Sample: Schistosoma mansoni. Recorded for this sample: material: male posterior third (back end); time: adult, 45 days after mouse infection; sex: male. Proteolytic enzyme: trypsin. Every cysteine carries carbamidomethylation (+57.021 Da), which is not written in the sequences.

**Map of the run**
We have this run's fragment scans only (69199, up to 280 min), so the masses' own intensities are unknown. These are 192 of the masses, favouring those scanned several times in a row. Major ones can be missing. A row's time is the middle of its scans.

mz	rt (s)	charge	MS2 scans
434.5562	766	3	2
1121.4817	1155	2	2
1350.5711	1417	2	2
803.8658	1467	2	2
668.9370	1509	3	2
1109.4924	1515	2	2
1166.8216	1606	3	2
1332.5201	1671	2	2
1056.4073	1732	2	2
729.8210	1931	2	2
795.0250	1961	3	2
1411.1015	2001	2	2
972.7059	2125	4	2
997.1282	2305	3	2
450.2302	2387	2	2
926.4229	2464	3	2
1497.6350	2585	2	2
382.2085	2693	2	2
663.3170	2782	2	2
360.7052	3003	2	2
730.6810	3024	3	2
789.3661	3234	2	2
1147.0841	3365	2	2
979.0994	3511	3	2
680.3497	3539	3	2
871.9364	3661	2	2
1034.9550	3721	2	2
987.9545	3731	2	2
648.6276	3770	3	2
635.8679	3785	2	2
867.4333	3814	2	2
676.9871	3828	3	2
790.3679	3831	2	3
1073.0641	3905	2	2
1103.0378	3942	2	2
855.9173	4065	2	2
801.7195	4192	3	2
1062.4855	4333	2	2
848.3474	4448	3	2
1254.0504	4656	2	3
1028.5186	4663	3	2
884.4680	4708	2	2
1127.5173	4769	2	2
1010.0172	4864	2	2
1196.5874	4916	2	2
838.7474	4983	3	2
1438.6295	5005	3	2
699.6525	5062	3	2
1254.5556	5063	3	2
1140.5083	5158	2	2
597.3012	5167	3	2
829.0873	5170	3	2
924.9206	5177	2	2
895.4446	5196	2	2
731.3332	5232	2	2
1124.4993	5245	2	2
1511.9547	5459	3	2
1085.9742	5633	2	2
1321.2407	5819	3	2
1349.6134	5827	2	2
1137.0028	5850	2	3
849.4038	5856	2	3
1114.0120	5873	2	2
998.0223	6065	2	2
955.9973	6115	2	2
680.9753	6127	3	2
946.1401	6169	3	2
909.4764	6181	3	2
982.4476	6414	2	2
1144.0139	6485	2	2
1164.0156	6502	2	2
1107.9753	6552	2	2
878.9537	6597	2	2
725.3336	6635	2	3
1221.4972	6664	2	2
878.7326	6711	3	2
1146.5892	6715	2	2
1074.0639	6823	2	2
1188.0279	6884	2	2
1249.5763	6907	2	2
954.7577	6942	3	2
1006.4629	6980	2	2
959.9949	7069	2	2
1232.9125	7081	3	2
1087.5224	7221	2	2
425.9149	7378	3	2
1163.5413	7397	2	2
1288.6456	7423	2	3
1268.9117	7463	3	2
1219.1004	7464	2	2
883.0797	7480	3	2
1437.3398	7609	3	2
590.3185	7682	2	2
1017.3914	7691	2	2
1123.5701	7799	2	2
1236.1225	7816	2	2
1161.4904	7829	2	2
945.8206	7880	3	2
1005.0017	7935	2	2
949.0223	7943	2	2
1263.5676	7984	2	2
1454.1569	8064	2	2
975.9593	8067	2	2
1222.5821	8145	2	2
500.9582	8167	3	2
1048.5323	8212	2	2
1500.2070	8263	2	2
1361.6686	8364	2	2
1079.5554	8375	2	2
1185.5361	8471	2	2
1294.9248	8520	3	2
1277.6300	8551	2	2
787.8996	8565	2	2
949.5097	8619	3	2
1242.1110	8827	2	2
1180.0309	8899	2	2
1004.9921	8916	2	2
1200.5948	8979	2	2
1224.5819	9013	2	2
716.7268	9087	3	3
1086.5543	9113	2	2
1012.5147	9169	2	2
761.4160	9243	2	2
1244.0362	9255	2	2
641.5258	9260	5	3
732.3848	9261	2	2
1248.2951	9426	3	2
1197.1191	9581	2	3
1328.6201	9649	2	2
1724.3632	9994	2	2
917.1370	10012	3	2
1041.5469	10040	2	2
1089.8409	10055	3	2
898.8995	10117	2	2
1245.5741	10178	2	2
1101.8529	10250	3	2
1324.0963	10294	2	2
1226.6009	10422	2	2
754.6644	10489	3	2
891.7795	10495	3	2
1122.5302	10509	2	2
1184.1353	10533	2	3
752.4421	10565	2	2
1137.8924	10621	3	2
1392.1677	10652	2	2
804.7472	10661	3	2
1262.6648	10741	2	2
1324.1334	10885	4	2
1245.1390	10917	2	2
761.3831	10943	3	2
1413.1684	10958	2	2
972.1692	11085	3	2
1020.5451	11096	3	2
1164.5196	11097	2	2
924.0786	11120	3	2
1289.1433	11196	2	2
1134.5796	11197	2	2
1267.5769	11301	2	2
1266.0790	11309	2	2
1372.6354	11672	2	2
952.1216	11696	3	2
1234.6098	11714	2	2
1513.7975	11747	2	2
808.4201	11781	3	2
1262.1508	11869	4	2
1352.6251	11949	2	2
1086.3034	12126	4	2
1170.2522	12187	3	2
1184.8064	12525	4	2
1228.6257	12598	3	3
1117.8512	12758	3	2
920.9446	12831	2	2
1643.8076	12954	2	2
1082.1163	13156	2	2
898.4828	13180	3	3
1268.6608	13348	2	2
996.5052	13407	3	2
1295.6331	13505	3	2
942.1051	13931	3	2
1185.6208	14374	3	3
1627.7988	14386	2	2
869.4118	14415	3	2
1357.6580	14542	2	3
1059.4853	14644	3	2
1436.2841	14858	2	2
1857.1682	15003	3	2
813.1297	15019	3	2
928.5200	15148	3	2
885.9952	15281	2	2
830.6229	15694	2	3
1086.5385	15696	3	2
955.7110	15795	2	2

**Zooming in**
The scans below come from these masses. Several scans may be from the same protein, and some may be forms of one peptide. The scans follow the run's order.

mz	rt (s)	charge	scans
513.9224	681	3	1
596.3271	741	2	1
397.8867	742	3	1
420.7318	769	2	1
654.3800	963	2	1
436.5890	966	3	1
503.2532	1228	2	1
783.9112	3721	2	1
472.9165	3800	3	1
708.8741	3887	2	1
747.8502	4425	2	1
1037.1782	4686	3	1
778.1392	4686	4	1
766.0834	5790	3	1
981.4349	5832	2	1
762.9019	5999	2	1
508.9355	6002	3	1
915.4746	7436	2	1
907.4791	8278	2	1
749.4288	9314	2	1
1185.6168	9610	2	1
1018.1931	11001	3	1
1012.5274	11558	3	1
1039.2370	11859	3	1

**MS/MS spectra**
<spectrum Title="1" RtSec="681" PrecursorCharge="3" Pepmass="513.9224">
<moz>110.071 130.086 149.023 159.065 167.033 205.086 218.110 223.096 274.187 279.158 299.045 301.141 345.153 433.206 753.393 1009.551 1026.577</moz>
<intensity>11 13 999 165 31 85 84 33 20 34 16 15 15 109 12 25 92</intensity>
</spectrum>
Peak assignments: 110.071 immonium H; 130.086 y1-17
Suggested sequence: TTQDNTAHRPPSSK
Assignment confidence: 0.60

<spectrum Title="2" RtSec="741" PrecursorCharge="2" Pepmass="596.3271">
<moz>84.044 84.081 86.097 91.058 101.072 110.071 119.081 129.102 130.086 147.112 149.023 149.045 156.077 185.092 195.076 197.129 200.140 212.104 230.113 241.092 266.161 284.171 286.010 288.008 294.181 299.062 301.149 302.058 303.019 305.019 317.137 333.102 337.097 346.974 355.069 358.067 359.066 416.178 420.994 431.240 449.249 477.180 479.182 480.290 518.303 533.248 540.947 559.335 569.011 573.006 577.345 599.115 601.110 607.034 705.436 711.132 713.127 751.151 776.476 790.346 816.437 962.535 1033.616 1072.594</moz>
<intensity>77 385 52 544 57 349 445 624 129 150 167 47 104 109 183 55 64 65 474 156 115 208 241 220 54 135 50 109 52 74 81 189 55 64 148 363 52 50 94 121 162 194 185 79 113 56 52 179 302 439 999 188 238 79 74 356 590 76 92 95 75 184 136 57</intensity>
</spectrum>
Peak assignments: 84.044 immonium Q-17; 84.081 immonium K-17; 101.072 immonium Q; 110.071 immonium H; 129.102 y1-18; 130.086 y1-17; 147.112 y1; 212.104 b2-18; 230.113 b2; 266.161 y2-18; 284.171 y2; 294.181 int(PPV); 301.149 b3; 416.178 b4; 431.240 int(PPVH); 480.290 y4; 577.345 y5; 705.436 y6; 776.476 y7; 962.535 y9; 1072.594 y10-18
Suggested sequence: TQADAKPPVHK
Assignment confidence: 0.99

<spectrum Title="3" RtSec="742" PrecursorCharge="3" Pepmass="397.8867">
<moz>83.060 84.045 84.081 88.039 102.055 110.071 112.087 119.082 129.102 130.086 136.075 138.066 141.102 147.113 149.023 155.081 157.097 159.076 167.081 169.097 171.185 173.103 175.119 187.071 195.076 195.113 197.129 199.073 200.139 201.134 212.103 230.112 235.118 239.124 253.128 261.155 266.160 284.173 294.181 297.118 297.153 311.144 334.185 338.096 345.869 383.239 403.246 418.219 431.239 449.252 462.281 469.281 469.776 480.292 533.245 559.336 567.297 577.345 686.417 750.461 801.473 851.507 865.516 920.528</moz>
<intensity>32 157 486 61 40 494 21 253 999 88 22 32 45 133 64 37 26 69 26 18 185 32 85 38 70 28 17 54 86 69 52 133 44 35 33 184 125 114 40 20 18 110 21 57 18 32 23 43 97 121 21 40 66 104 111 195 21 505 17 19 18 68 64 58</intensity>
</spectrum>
Same neutral mass as scan 2, in a different charge state and at about the same time. Shared peaks include that scan's b2, y1, y2, y4 and y5.
Peak assignments: 84.045 immonium Q-17; 84.081 immonium K-17; 88.039 immonium D; 110.071 immonium H; 129.102 y1-18; 130.086 y1-17; 147.113 y1; 212.103 b2-18; 230.112 b2; 266.160 y2-18; 284.173 y2; 294.181 int(PPV); 334.185 int(PVH); 383.239 y3; 431.239 int(PPVH); 462.281 y4-18; 480.292 y4; 577.345 y5
Suggested sequence: TQADAKPPVHK
Assignment confidence: 0.99

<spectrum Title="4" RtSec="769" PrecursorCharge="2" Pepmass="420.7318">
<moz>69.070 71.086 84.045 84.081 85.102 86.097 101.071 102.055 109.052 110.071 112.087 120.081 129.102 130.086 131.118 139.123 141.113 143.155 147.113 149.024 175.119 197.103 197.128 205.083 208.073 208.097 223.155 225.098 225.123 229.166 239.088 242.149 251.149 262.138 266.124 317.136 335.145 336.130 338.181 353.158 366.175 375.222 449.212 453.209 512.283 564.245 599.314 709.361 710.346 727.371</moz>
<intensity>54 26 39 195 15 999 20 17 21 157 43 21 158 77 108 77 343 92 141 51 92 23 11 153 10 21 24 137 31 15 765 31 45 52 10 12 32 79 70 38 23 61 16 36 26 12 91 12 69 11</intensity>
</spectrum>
Peak assignments: 84.045 immonium Q-17; 84.081 immonium K-17; 86.097 immonium L/I; 101.071 immonium Q; 110.071 immonium H; 129.102 y1-18; 130.086 y1-17; 147.113 y1; 225.123 b2-17; 242.149 b2; 262.138 y2; 335.145 int(QSH-18); 338.181 int(SHL); 353.158 int(QSH); 366.175 int(HLD); 375.222 y3; 449.212 b4-17; 453.209 int(SHLD); 512.283 y4; 599.314 y5; 709.361 y6-18; 710.346 y6-17; 727.371 y6
Suggested sequence: IQSHLDK
Assignment confidence: 0.99

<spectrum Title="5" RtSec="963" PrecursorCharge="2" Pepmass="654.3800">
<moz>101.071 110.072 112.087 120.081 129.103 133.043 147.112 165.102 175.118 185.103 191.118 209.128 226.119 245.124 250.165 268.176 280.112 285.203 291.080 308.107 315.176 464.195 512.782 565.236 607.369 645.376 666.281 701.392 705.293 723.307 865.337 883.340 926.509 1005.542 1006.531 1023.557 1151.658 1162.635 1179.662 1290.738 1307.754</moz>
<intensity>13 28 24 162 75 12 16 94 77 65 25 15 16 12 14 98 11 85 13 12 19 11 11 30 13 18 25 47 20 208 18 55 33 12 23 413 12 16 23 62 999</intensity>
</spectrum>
Peak assignments: 101.071 immonium Q; 112.087 immonium R-17; 175.118 y1; 245.124 y2-17; 268.176 b2-17; 285.203 b2; 315.176 y3-18; 607.369 b5; 645.376 precursor-18(2+); 701.392 y7; 926.509 y9; 1005.542 y10-18; 1006.531 y10-17; 1023.557 y10; 1162.635 y11-17; 1179.662 y11; 1307.754 precursor
Suggested sequence: KRPPQPLSAASR
Assignment confidence: 0.90

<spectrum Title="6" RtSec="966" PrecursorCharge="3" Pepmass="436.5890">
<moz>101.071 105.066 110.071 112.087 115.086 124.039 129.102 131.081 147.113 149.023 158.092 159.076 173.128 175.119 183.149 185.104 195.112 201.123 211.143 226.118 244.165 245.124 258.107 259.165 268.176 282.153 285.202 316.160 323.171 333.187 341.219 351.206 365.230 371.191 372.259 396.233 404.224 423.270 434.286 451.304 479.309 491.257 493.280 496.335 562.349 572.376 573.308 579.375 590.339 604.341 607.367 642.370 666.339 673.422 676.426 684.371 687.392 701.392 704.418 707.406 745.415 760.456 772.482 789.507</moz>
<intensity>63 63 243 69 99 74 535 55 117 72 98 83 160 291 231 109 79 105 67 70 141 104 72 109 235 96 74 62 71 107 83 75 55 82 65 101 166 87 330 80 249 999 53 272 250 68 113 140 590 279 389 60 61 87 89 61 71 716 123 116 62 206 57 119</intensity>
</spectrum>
The same neutral mass as scan 5, at another charge and at about the same time. Shared peaks include that scan's b2, b5, y1 and y7.
Peak assignments: 101.071 immonium Q; 112.087 immonium R-17; 131.081 int(SA-28); 158.092 y1-17; 159.076 int(SA); 175.119 y1; 183.149 int(PL-28); 195.112 int(PP); 211.143 int(PL); 226.118 int(PQ); 245.124 y2-17; 268.176 b2-17; 285.202 b2; 316.160 y3-17; 323.171 int(PPQ); 333.187 y3; 365.230 b3-17; 404.224 y4; 479.309 b4; 491.257 y5; 579.375 a5; 590.339 y11(2+); 604.341 y6; 607.367 b5; 676.426 a6; 684.371 y7-17; 687.392 b6-17; 701.392 y7; 704.418 b6
Suggested sequence: KRPPQPLSAASR
Assignment confidence: 0.99
Likely co-fragmented peptide: ISTSIKPK, 2+, precursor 437.27. Ions: 147.113 y1; 201.123 b2; 244.165 y2; 372.259 y3; 572.376 y5; 673.422 y6; 760.456 y7

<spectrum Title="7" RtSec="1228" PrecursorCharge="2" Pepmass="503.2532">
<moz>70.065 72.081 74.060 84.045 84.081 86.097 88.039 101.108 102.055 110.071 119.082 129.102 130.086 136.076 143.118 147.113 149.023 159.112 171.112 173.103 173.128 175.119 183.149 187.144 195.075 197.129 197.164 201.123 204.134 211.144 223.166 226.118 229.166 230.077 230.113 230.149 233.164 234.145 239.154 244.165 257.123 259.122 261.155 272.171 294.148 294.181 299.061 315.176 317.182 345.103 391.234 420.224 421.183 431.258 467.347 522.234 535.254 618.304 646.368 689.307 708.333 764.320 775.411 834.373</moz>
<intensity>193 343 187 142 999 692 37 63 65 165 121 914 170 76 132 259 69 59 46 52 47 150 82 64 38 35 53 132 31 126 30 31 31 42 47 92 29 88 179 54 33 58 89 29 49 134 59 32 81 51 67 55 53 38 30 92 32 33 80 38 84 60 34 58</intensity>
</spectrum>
Peak assignments: 84.081 immonium K-17; 86.097 immonium L/I; 88.039 immonium D; 101.108 a1; 129.102 y1-18; 130.086 y1-17; 147.113 y1; 234.145 y2; 259.122 y4-18(2+); 420.224 y3; 535.254 y4; 764.320 y6
Suggested sequence: KLNDDWSK
Assignment confidence: 0.99

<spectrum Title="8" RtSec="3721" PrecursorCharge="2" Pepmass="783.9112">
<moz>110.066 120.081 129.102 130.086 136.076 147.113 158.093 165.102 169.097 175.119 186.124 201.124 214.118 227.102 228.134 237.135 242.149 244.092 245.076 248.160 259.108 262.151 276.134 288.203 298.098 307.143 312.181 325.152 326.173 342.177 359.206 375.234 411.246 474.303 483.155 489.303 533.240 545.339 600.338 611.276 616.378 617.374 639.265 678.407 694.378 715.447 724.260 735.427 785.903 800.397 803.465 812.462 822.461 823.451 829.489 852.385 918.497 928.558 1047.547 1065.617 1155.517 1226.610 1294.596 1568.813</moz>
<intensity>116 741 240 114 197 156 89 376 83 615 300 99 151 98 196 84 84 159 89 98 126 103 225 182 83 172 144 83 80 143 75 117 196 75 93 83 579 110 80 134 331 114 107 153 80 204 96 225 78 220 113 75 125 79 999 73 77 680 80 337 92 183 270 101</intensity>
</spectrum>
Peak assignments: 158.093 y1-17; 175.119 y1; 228.134 b2; 242.149 int(VAA); 262.151 y2; 325.152 b3-17; 342.177 b3; 375.234 y3; 474.303 y4; 545.339 y5; 611.276 a5; 616.378 y6; 639.265 b5; 715.447 y7; 812.462 y8-17; 829.489 y8; 852.385 b7; 928.558 y9; 1065.617 y10
Suggested sequence: LNNCHVNVAAVISR
Assignment confidence: 0.99

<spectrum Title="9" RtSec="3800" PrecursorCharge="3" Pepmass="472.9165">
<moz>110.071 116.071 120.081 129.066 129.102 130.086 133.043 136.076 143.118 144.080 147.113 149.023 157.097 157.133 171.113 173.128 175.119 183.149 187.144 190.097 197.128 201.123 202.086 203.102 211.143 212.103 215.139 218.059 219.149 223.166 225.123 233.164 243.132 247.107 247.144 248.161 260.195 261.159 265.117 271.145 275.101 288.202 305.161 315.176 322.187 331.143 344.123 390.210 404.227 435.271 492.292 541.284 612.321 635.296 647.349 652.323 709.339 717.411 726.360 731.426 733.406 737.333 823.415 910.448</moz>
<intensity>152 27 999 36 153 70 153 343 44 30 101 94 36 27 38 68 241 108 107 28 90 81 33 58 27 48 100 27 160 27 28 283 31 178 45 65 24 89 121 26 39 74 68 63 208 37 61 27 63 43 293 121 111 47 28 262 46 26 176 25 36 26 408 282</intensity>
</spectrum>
Peak assignments: 110.071 immonium H; 120.081 immonium F; 175.119 y1; 212.103 int(PN); 219.149 int(FV-28); 233.164 a2; 247.144 int(FV); 261.159 b2; 271.145 y4(2+); 404.227 y3; 541.284 y4; 612.321 y5; 709.339 y6-17; 726.360 y6; 823.415 y7; 910.448 y8
Suggested sequence: FLFVSPNAHQTR
Assignment confidence: 0.99

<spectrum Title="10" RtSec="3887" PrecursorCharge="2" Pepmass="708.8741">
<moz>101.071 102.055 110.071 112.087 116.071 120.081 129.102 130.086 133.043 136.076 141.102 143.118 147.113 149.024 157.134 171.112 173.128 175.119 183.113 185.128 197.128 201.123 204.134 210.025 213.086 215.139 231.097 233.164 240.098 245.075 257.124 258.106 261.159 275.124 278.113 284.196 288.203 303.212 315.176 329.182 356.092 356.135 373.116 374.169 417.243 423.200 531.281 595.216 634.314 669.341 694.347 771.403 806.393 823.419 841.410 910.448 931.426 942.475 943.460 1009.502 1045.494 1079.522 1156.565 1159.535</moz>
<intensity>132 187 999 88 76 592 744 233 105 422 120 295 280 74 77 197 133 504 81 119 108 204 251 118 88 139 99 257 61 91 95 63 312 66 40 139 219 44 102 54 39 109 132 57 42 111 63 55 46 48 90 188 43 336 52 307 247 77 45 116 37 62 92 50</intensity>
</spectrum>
Same neutral mass as scan 9, at another charge. Recurring here: scan 9's b2, y1, y7 and y8.
Peak assignments: 101.071 immonium Q; 110.071 immonium H; 112.087 immonium R-17; 120.081 immonium F; 175.119 y1; 233.164 a2; 261.159 b2; 806.393 y7-17; 823.419 y7; 910.448 y8; 1009.502 y9; 1156.565 y10
Suggested sequence: FLFVSPNAHQTR
Assignment confidence: 0.90

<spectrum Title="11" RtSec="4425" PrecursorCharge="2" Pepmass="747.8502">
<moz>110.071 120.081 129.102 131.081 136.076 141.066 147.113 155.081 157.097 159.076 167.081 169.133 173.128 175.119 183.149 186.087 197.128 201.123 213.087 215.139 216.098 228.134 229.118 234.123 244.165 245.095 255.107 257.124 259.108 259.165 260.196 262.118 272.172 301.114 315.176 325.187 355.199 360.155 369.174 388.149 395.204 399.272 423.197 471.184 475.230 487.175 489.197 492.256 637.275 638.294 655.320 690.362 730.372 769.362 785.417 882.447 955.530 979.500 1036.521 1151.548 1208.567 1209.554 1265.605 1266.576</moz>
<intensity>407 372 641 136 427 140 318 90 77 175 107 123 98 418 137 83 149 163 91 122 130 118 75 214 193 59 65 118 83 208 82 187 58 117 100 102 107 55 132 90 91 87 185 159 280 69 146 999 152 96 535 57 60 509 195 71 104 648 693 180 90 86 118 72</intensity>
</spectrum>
Peak assignments: 131.081 a2; 136.076 immonium Y; 141.066 b2-18; 155.081 int(GP); 159.076 b2; 175.119 y1; 186.087 int(AGG); 216.098 int(SAG); 228.134 int(LN); 301.114 int(AGGD); 325.187 int(PLN); 395.204 y3; 475.230 y4-17; 492.256 y4; 638.294 y5-17; 655.320 y5; 769.362 y6; 882.447 y7; 979.500 y8; 1036.521 y9; 1151.548 y10; 1208.567 y11
Suggested sequence: ASAGGDGPLNYPGYR
Assignment confidence: 0.99

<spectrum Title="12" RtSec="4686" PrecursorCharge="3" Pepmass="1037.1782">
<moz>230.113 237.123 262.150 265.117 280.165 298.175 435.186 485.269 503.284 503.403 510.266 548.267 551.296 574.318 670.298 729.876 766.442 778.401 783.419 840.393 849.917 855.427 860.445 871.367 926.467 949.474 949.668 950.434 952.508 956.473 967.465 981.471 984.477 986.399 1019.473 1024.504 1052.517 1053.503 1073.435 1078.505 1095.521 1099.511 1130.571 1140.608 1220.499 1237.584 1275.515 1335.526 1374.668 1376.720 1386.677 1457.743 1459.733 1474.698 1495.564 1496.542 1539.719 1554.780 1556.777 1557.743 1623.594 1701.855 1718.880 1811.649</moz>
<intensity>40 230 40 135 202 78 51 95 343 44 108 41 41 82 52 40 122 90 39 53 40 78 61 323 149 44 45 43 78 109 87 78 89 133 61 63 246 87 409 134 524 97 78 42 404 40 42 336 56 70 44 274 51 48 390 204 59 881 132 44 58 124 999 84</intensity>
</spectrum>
Peak assignments: 280.165 int(PVT-18); 298.175 int(PVT); 485.269 y5-18; 503.284 y5; 548.267 b11(2+); 551.296 b6; 574.318 y6; 855.427 y9; 926.467 y10; 950.434 b10-17; 967.465 b10; 1078.505 b11-17; 1095.521 b11; 1140.608 y12; 1374.668 b14-18; 1457.743 y15; 1554.780 y16
Suggested sequence: VGGIHSNTSNQPVTYPPGYTIASGHAPGTTK
Assignment confidence: 0.90

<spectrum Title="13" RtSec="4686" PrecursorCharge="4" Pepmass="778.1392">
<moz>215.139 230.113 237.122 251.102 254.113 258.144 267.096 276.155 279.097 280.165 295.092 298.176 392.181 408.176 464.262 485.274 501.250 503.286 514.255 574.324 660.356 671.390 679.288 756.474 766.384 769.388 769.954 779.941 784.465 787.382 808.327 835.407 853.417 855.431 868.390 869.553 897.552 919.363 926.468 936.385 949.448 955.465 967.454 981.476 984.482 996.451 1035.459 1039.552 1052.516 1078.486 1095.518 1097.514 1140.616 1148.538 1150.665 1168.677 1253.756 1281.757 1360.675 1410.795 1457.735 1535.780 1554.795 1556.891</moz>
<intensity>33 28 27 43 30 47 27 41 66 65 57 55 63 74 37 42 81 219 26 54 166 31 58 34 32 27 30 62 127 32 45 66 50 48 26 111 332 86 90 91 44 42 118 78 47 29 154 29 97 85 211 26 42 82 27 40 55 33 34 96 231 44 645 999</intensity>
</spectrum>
Same neutral mass as scan 12, at another charge and at about the same time. The peaks in common include scan 12's b11, y5, y6, y9, y10, y12, y15 and y16.
Peak assignments: 276.155 b6(2+); 280.165 int(PVT-18); 298.176 int(PVT); 464.262 b5; 485.274 y5-18; 503.286 y5; 574.324 y6; 766.384 b8; 835.407 b9-18; 853.417 b9; 855.431 y9; 926.468 y10; 949.448 b10-18; 967.454 b10; 1039.552 y11; 1078.486 b11-17; 1095.518 b11; 1140.616 y12; 1360.675 y14; 1457.735 y15; 1554.795 y16
Suggested sequence: VGGIHSNTSNQPVTYPPGYTIASGHAPGTTK
Assignment confidence: 0.99

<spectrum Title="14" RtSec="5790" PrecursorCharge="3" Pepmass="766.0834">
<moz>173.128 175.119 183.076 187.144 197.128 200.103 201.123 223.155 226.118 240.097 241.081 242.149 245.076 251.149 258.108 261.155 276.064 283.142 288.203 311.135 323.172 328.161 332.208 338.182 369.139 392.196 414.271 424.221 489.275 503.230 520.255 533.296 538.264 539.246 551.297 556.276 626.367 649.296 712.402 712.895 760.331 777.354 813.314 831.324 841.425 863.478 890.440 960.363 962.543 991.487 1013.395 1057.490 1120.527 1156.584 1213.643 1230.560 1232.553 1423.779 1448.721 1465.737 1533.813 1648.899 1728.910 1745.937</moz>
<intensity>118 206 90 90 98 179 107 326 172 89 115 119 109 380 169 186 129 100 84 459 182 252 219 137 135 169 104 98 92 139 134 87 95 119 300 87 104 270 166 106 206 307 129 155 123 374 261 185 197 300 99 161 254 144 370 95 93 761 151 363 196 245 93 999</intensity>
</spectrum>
Peak assignments: 175.119 y1; 223.155 a2; 251.149 b2; 323.172 int(PPQ); 332.208 b3-18; 489.275 y4; 533.296 b10-18(2+); 551.297 b5; 712.402 y13(2+); 863.478 y7; 962.543 y8; 1213.643 y11; 1423.779 y13; 1533.813 y14-18; 1648.899 y15; 1728.910 y16-17; 1745.937 y16
Suggested sequence: HLVSNPPQPIGGHVFQVTVNR
Assignment confidence: 0.90

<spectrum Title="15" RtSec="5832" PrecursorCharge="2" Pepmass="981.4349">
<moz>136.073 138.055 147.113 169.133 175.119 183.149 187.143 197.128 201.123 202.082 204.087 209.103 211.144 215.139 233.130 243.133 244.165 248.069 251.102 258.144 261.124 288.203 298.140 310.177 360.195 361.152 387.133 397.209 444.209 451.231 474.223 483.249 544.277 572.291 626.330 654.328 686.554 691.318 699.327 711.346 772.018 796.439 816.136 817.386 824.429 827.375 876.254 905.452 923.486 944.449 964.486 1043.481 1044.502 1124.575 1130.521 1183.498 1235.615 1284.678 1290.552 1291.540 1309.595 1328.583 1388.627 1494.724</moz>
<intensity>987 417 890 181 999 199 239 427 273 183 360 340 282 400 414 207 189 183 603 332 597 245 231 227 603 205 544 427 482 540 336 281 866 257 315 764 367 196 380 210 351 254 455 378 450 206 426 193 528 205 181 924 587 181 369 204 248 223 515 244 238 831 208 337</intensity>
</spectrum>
Peak assignments: 136.073 immonium Y; 147.113 y1; 187.143 a2; 197.128 b2-18; 215.139 b2; 310.177 y2; 387.133 int(PEC); 397.209 y3; 544.277 b5; 654.328 b6-18; 817.386 y6; 1043.481 y8; 1130.521 y9; 1290.552 y10
Suggested sequence: LTSNQQCSPECIFSYK
Assignment confidence: 0.99

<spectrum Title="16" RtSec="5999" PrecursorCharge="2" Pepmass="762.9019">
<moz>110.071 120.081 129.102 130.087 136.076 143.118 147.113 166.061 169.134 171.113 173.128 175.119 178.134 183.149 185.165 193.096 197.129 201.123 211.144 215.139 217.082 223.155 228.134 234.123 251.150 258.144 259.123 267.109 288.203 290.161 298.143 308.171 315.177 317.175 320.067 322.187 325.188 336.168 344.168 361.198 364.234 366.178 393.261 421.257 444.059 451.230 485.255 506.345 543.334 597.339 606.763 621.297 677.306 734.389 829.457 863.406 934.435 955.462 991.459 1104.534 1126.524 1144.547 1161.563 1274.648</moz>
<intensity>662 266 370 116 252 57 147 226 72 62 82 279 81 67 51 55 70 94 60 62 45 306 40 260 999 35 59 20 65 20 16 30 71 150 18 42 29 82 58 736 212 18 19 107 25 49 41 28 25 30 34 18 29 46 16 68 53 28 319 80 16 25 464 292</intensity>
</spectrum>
Peak assignments: 110.071 immonium H; 143.118 int(IG-28); 171.113 int(IG); 175.119 y1; 223.155 a2; 228.134 int(GIG); 251.150 b2; 258.144 int(AVS); 308.171 int(HIG); 344.168 y2-17; 361.198 y2; 364.234 b3; 393.261 a4; 421.257 b4; 677.306 y6; 863.406 y8; 934.435 y9; 991.459 y10; 1104.534 y11; 1144.547 y12-17; 1161.563 y12; 1274.648 y13
Suggested sequence: LHIGIGAVSSGGDWR
Assignment confidence: 0.99

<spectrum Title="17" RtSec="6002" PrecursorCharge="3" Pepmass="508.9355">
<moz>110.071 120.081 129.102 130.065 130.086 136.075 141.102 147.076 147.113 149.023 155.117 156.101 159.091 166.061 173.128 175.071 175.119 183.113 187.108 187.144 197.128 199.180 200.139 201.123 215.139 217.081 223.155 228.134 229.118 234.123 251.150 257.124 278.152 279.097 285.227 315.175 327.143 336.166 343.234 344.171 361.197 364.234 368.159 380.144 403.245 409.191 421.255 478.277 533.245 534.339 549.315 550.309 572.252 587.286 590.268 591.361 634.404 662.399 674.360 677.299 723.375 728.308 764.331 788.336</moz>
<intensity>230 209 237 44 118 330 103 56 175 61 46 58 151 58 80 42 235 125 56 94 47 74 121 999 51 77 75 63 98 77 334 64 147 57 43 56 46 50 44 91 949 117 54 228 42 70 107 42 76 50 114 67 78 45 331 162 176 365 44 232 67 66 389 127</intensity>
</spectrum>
Same neutral mass as scan 16, at another charge and at about the same time. Shared peaks include scan 16's b2, b3, b4, y1, y2 and y6.
Peak assignments: 110.071 immonium H; 147.076 int(SS-28); 159.091 immonium W; 175.071 int(SS); 175.119 y1; 187.108 int(VS); 223.155 a2; 228.134 int(GIG); 251.150 b2; 344.171 y2-17; 361.197 y2; 364.234 b3; 403.245 b4-18; 421.255 b4; 533.245 y4; 534.339 b5; 572.252 y5-18; 590.268 y5; 591.361 b6; 634.404 a7; 662.399 b7; 677.299 y6; 764.331 y7
Suggested sequence: LHIGIGAVSSGGDWR
Assignment confidence: 0.99

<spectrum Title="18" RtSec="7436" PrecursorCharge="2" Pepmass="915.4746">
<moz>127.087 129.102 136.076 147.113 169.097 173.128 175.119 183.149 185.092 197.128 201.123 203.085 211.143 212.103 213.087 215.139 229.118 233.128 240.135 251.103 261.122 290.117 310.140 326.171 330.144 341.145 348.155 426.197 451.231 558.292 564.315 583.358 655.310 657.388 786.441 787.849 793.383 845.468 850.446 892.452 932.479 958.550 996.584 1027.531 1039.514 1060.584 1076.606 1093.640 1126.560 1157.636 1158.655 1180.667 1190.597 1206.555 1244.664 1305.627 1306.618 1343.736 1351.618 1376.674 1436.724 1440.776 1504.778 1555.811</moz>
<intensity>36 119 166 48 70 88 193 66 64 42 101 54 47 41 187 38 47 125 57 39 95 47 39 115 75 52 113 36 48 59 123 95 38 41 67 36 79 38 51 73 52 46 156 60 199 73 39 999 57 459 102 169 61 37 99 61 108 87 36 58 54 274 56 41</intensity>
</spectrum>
Peak assignments: 136.076 immonium Y; 175.119 y1; 183.149 a2; 211.143 b2; 310.140 int(PDP); 326.171 b3; 330.144 int(PYS-18); 348.155 int(PYS); 655.310 b6-18; 850.446 y7; 996.584 y9-64; 1060.584 y9; 1093.640 y10-64; 1157.636 y10; 1180.667 y11-64; 1244.664 y11; 1343.736 y12-64; 1440.776 y13-64; 1504.778 y13; 1555.811 y14-64
Suggested sequence: LPDPYSPPLSQTLVM(ox)R
Assignment confidence: 0.90

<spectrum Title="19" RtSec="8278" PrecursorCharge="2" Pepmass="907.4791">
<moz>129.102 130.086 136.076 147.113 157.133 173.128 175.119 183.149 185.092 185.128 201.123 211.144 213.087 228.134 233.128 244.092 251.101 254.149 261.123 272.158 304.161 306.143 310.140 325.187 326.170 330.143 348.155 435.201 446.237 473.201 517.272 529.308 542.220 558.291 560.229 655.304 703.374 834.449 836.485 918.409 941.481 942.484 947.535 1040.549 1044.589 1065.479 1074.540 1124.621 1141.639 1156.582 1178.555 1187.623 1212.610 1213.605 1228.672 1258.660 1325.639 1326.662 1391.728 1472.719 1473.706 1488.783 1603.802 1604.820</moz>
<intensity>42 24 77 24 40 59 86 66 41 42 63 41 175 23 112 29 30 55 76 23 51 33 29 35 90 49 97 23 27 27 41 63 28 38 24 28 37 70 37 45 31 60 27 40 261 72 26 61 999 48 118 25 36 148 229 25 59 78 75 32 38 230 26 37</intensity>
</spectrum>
Compared with scan 18, this peptide measures about 15.99 Da lighter. Recurring here: scan 18's b2, b3 and y1. Moved by the same mass: that scan's y7 to 834.449, y9 to 1044.589, y10 to 1141.639, y11 to 1228.672, y13 to 1488.783.
Peak assignments: 136.076 immonium Y; 173.128 int(LS-28); 175.119 y1; 183.149 a2; 185.092 int(SP); 201.123 int(LS); 211.144 b2; 213.087 int(PD); 233.128 int(PY-28); 251.101 int(YS); 261.123 int(PY); 310.140 int(PDP); 326.170 b3; 330.143 int(PYS-18); 348.155 int(PYS); 473.201 int(PDPY); 655.304 b6-18; 834.449 y7; 947.535 y8; 1044.589 y9; 1124.621 y10-17; 1141.639 y10; 1228.672 y11; 1391.728 y12; 1488.783 y13; 1603.802 y14
Suggested sequence: LPDPYSPPLSQTLVMR
Assignment confidence: 0.99

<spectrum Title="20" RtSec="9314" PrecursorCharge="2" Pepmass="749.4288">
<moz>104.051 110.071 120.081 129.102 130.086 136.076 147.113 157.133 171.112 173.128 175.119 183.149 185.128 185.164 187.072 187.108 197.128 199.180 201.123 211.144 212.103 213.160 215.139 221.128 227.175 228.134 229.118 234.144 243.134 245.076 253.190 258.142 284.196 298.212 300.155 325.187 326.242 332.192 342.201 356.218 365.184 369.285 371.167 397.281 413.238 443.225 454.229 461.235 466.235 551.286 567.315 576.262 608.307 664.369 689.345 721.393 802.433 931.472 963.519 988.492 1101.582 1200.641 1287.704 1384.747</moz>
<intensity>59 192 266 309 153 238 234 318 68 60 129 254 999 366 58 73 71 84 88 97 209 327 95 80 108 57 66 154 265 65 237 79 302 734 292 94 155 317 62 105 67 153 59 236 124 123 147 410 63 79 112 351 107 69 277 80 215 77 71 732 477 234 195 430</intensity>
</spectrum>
Peak assignments: 129.102 y1-18; 130.086 y1-17; 147.113 y1; 157.133 a2; 171.112 int(LG); 185.128 b2; 185.164 int(IV-28); 187.072 int(GE); 199.180 int(LL-28); 201.123 int(LD-28); 213.160 int(IV); 215.139 int(EL-28); 227.175 int(LL); 229.118 int(LD); 243.134 int(EL); 245.076 int(DE); 258.142 y2-17; 284.196 int(AIV); 298.212 b3; 300.155 int(LGE); 326.242 int(IVL); 332.192 y3; 342.201 int(LLD); 356.218 int(ELL); 369.285 a4; 397.281 b4; 413.238 int(LGEL); 443.225 y4-18; 461.235 y4; 466.235 y8(2+); 576.262 y5; 689.345 y6; 802.433 y7; 931.472 y8; 988.492 y9; 1101.582 y10; 1200.641 y11
Suggested sequence: IAIVLGELLDEGQK
Assignment confidence: 0.99

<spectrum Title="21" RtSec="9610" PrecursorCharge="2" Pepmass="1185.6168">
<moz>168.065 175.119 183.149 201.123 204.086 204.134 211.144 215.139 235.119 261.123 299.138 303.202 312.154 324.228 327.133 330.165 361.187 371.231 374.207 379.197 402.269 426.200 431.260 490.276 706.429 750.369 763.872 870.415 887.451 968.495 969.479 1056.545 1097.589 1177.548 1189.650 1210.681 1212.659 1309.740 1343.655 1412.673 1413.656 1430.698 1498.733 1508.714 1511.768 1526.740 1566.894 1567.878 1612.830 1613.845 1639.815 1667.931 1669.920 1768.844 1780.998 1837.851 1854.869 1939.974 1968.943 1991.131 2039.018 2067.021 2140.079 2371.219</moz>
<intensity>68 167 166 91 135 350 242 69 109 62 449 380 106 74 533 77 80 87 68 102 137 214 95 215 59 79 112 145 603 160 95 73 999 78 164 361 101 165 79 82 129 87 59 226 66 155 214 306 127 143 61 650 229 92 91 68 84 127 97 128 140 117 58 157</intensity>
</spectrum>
Peak assignments: 204.134 y2; 299.138 a2; 303.202 y3; 312.154 int(LES-18); 327.133 b2; 330.165 int(LES); 402.269 y4; 426.200 b3; 763.872 b13(2+); 968.495 b8; 1413.656 b12; 1498.733 a13; 1508.714 b13-18; 1526.740 b13; 1639.815 b14; 1768.844 b15; 1837.851 b16-18; 1968.943 b17
Suggested sequence: YYVATDVRPTCSLLESLVVGK
Assignment confidence: 0.99
Likely co-fragmented peptide: SKYPLITGSLVLPIPHYPAFR, 2+, precursor 1185.17. Ions: 175.119 y1; 379.197 b3; 490.276 y4; 887.451 y7; 1097.589 y9; 1309.740 y11; 1667.931 y15; 1780.998 y16

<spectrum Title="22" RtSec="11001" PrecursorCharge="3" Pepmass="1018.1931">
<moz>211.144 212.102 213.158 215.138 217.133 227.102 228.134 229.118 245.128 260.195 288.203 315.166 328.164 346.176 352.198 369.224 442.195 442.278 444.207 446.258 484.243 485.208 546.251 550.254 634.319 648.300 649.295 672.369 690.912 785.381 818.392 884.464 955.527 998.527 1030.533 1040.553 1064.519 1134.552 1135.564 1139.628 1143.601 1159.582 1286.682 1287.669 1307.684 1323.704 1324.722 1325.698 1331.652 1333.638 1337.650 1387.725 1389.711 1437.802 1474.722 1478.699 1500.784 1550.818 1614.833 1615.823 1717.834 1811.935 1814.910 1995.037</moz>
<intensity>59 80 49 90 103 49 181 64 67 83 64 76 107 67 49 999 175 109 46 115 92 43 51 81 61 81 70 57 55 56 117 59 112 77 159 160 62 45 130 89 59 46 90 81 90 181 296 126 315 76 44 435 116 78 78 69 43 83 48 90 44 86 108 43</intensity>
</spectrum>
Peak assignments: 228.134 b2; 260.195 y2; 446.258 y4; 998.527 y18-64(2+); 1030.533 y18(2+); 1143.601 y10; 1307.684 y23(2+); 1323.704 y12-64; 1387.725 y12; 1500.784 y13; 1615.823 y14
Suggested sequence: INNPTQDPLPFTVN(deam)LPM(ox)HFSNLVGEIK
Assignment confidence: 0.50
Lower-ranked matches: INNPTQDPLPFTVNLPM(ox)HFSNLVGEIK selected as M+1 - 0.25

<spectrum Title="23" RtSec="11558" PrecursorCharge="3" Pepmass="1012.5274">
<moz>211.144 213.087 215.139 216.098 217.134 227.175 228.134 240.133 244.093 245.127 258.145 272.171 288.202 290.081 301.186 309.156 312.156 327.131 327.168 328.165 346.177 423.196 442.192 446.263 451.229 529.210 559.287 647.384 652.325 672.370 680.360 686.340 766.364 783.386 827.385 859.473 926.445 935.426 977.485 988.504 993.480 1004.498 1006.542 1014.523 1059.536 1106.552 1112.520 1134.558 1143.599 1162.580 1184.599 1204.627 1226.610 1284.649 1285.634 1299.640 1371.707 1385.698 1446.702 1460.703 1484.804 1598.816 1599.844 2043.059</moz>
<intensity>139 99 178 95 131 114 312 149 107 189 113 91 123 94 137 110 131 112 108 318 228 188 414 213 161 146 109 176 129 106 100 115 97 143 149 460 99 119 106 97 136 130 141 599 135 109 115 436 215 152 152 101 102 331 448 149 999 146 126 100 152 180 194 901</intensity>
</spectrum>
Peak assignments: 228.134 b2; 446.263 y4; 652.325 int(PTQDPL); 686.340 y12(2+); 859.473 y8; 993.480 b9; 1006.542 y9; 1143.599 y10; 1184.599 y21(2+); 1371.707 y12; 1484.804 y13; 1598.816 y14; 2043.059 y18
Suggested sequence: INNPTQDPLPFTVNLPMHFSNLVGEIK
Assignment confidence: 0.90

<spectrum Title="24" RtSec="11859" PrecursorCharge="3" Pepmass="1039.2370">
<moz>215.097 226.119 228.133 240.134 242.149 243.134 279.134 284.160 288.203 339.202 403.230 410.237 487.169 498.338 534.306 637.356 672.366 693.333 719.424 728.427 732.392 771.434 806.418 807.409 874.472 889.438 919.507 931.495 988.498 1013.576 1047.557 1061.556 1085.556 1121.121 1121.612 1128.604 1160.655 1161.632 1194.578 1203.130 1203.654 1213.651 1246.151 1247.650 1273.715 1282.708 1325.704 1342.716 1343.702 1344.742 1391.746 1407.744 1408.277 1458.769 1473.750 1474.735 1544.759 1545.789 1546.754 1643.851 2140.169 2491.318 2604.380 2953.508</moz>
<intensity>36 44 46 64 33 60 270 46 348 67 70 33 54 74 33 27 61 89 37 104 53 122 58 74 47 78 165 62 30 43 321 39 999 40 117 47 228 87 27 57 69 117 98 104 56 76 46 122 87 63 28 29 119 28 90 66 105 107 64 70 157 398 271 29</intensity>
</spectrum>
Peak assignments: 284.160 b3-18; 288.203 y2; 498.338 y4; 728.427 y6; 1121.121 y20(2+); 1128.604 y10; 1246.151 y22(2+); 2140.169 y19; 2491.318 y22; 2604.380 y23
Suggested sequence: TTVPLLSYTSVSALVIWRPTSDTEPILR
Assignment confidence: 0.90

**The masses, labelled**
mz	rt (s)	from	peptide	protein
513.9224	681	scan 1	TTQDNTAHRPPSSK (uncertain)	Putative microtubule-associated protein (A0A3Q0KMF7), if the peptide is right
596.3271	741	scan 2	TQADAKPPVHK	Putative microtubule-associated protein (A0A3Q0KMF7)
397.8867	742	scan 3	TQADAKPPVHK	Putative microtubule-associated protein (A0A3Q0KMF7)
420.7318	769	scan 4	IQSHLDK	Putative microtubule-associated protein (A0A3Q0KMF7)
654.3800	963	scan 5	KRPPQPLSAASR	Putative microtubule-associated protein (A0A3Q0KMF7)
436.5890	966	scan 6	KRPPQPLSAASR	Putative microtubule-associated protein (A0A3Q0KMF7)
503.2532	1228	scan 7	KLNDDWSK	Putative microtubule-associated protein (A0A3Q0KMF7)
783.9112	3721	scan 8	LNNCHVNVAAVISR	Putative microtubule-associated protein (A0A3Q0KMF7)
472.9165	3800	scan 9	FLFVSPNAHQTR	Putative microtubule-associated protein (A0A3Q0KMF7)
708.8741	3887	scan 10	FLFVSPNAHQTR	Putative microtubule-associated protein (A0A3Q0KMF7)
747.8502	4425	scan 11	ASAGGDGPLNYPGYR	Putative microtubule-associated protein (A0A3Q0KMF7)
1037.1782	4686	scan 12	VGGIHSNTSNQPVTYPPGYTIASGHAPGTTK	Putative microtubule-associated protein (A0A3Q0KMF7)
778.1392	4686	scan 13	VGGIHSNTSNQPVTYPPGYTIASGHAPGTTK	Putative microtubule-associated protein (A0A3Q0KMF7)
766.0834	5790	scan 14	HLVSNPPQPIGGHVFQVTVNR	Putative microtubule-associated protein (A0A3Q0KMF7)
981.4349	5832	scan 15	LTSNQQCSPECIFSYK	Putative microtubule-associated protein (A0A3Q0KMF7)
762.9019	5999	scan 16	LHIGIGAVSSGGDWR	Putative microtubule-associated protein (A0A3Q0KMF7)
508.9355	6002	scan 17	LHIGIGAVSSGGDWR	Putative microtubule-associated protein (A0A3Q0KMF7)
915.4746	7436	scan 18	LPDPYSPPLSQTLVM(ox)R	Putative microtubule-associated protein (A0A3Q0KMF7)
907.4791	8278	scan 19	LPDPYSPPLSQTLVMR	Putative microtubule-associated protein (A0A3Q0KMF7)
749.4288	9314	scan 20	IAIVLGELLDEGQK	Putative microtubule-associated protein (A0A3Q0KMF7)
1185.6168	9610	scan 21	YYVATDVRPTCSLLESLVVGK	Putative microtubule-associated protein (A0A3Q0KMF7)
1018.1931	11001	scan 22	INNPTQDPLPFTVN(deam)LPM(ox)HFSNLVGEIK (only a guess)	Putative microtubule-associated protein (A0A3Q0KMF7), if the peptide is right
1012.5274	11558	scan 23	INNPTQDPLPFTVNLPMHFSNLVGEIK	Putative microtubule-associated protein (A0A3Q0KMF7)
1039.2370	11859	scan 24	TTVPLLSYTSVSALVIWRPTSDTEPILR	Putative microtubule-associated protein (A0A3Q0KMF7)

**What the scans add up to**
- Scans 2, 3, 4, 5, 6, 7, 8, 9, 10, 11, 12, 13, 14, 15, 16, 17, 18, 19, 20, 21, 23 and 24: 16 peptides of Putative microtubule-associated protein (A0A3Q0KMF7). These scans cover residues 6-19, 41-63, 155-190, 226-241, 344-370, 422-429, 449-488, 516-527, 592-602, 812-842, 880-900, 934-947 and 957-971 of its 975 residues. Scans 1 and 22 may belong here too.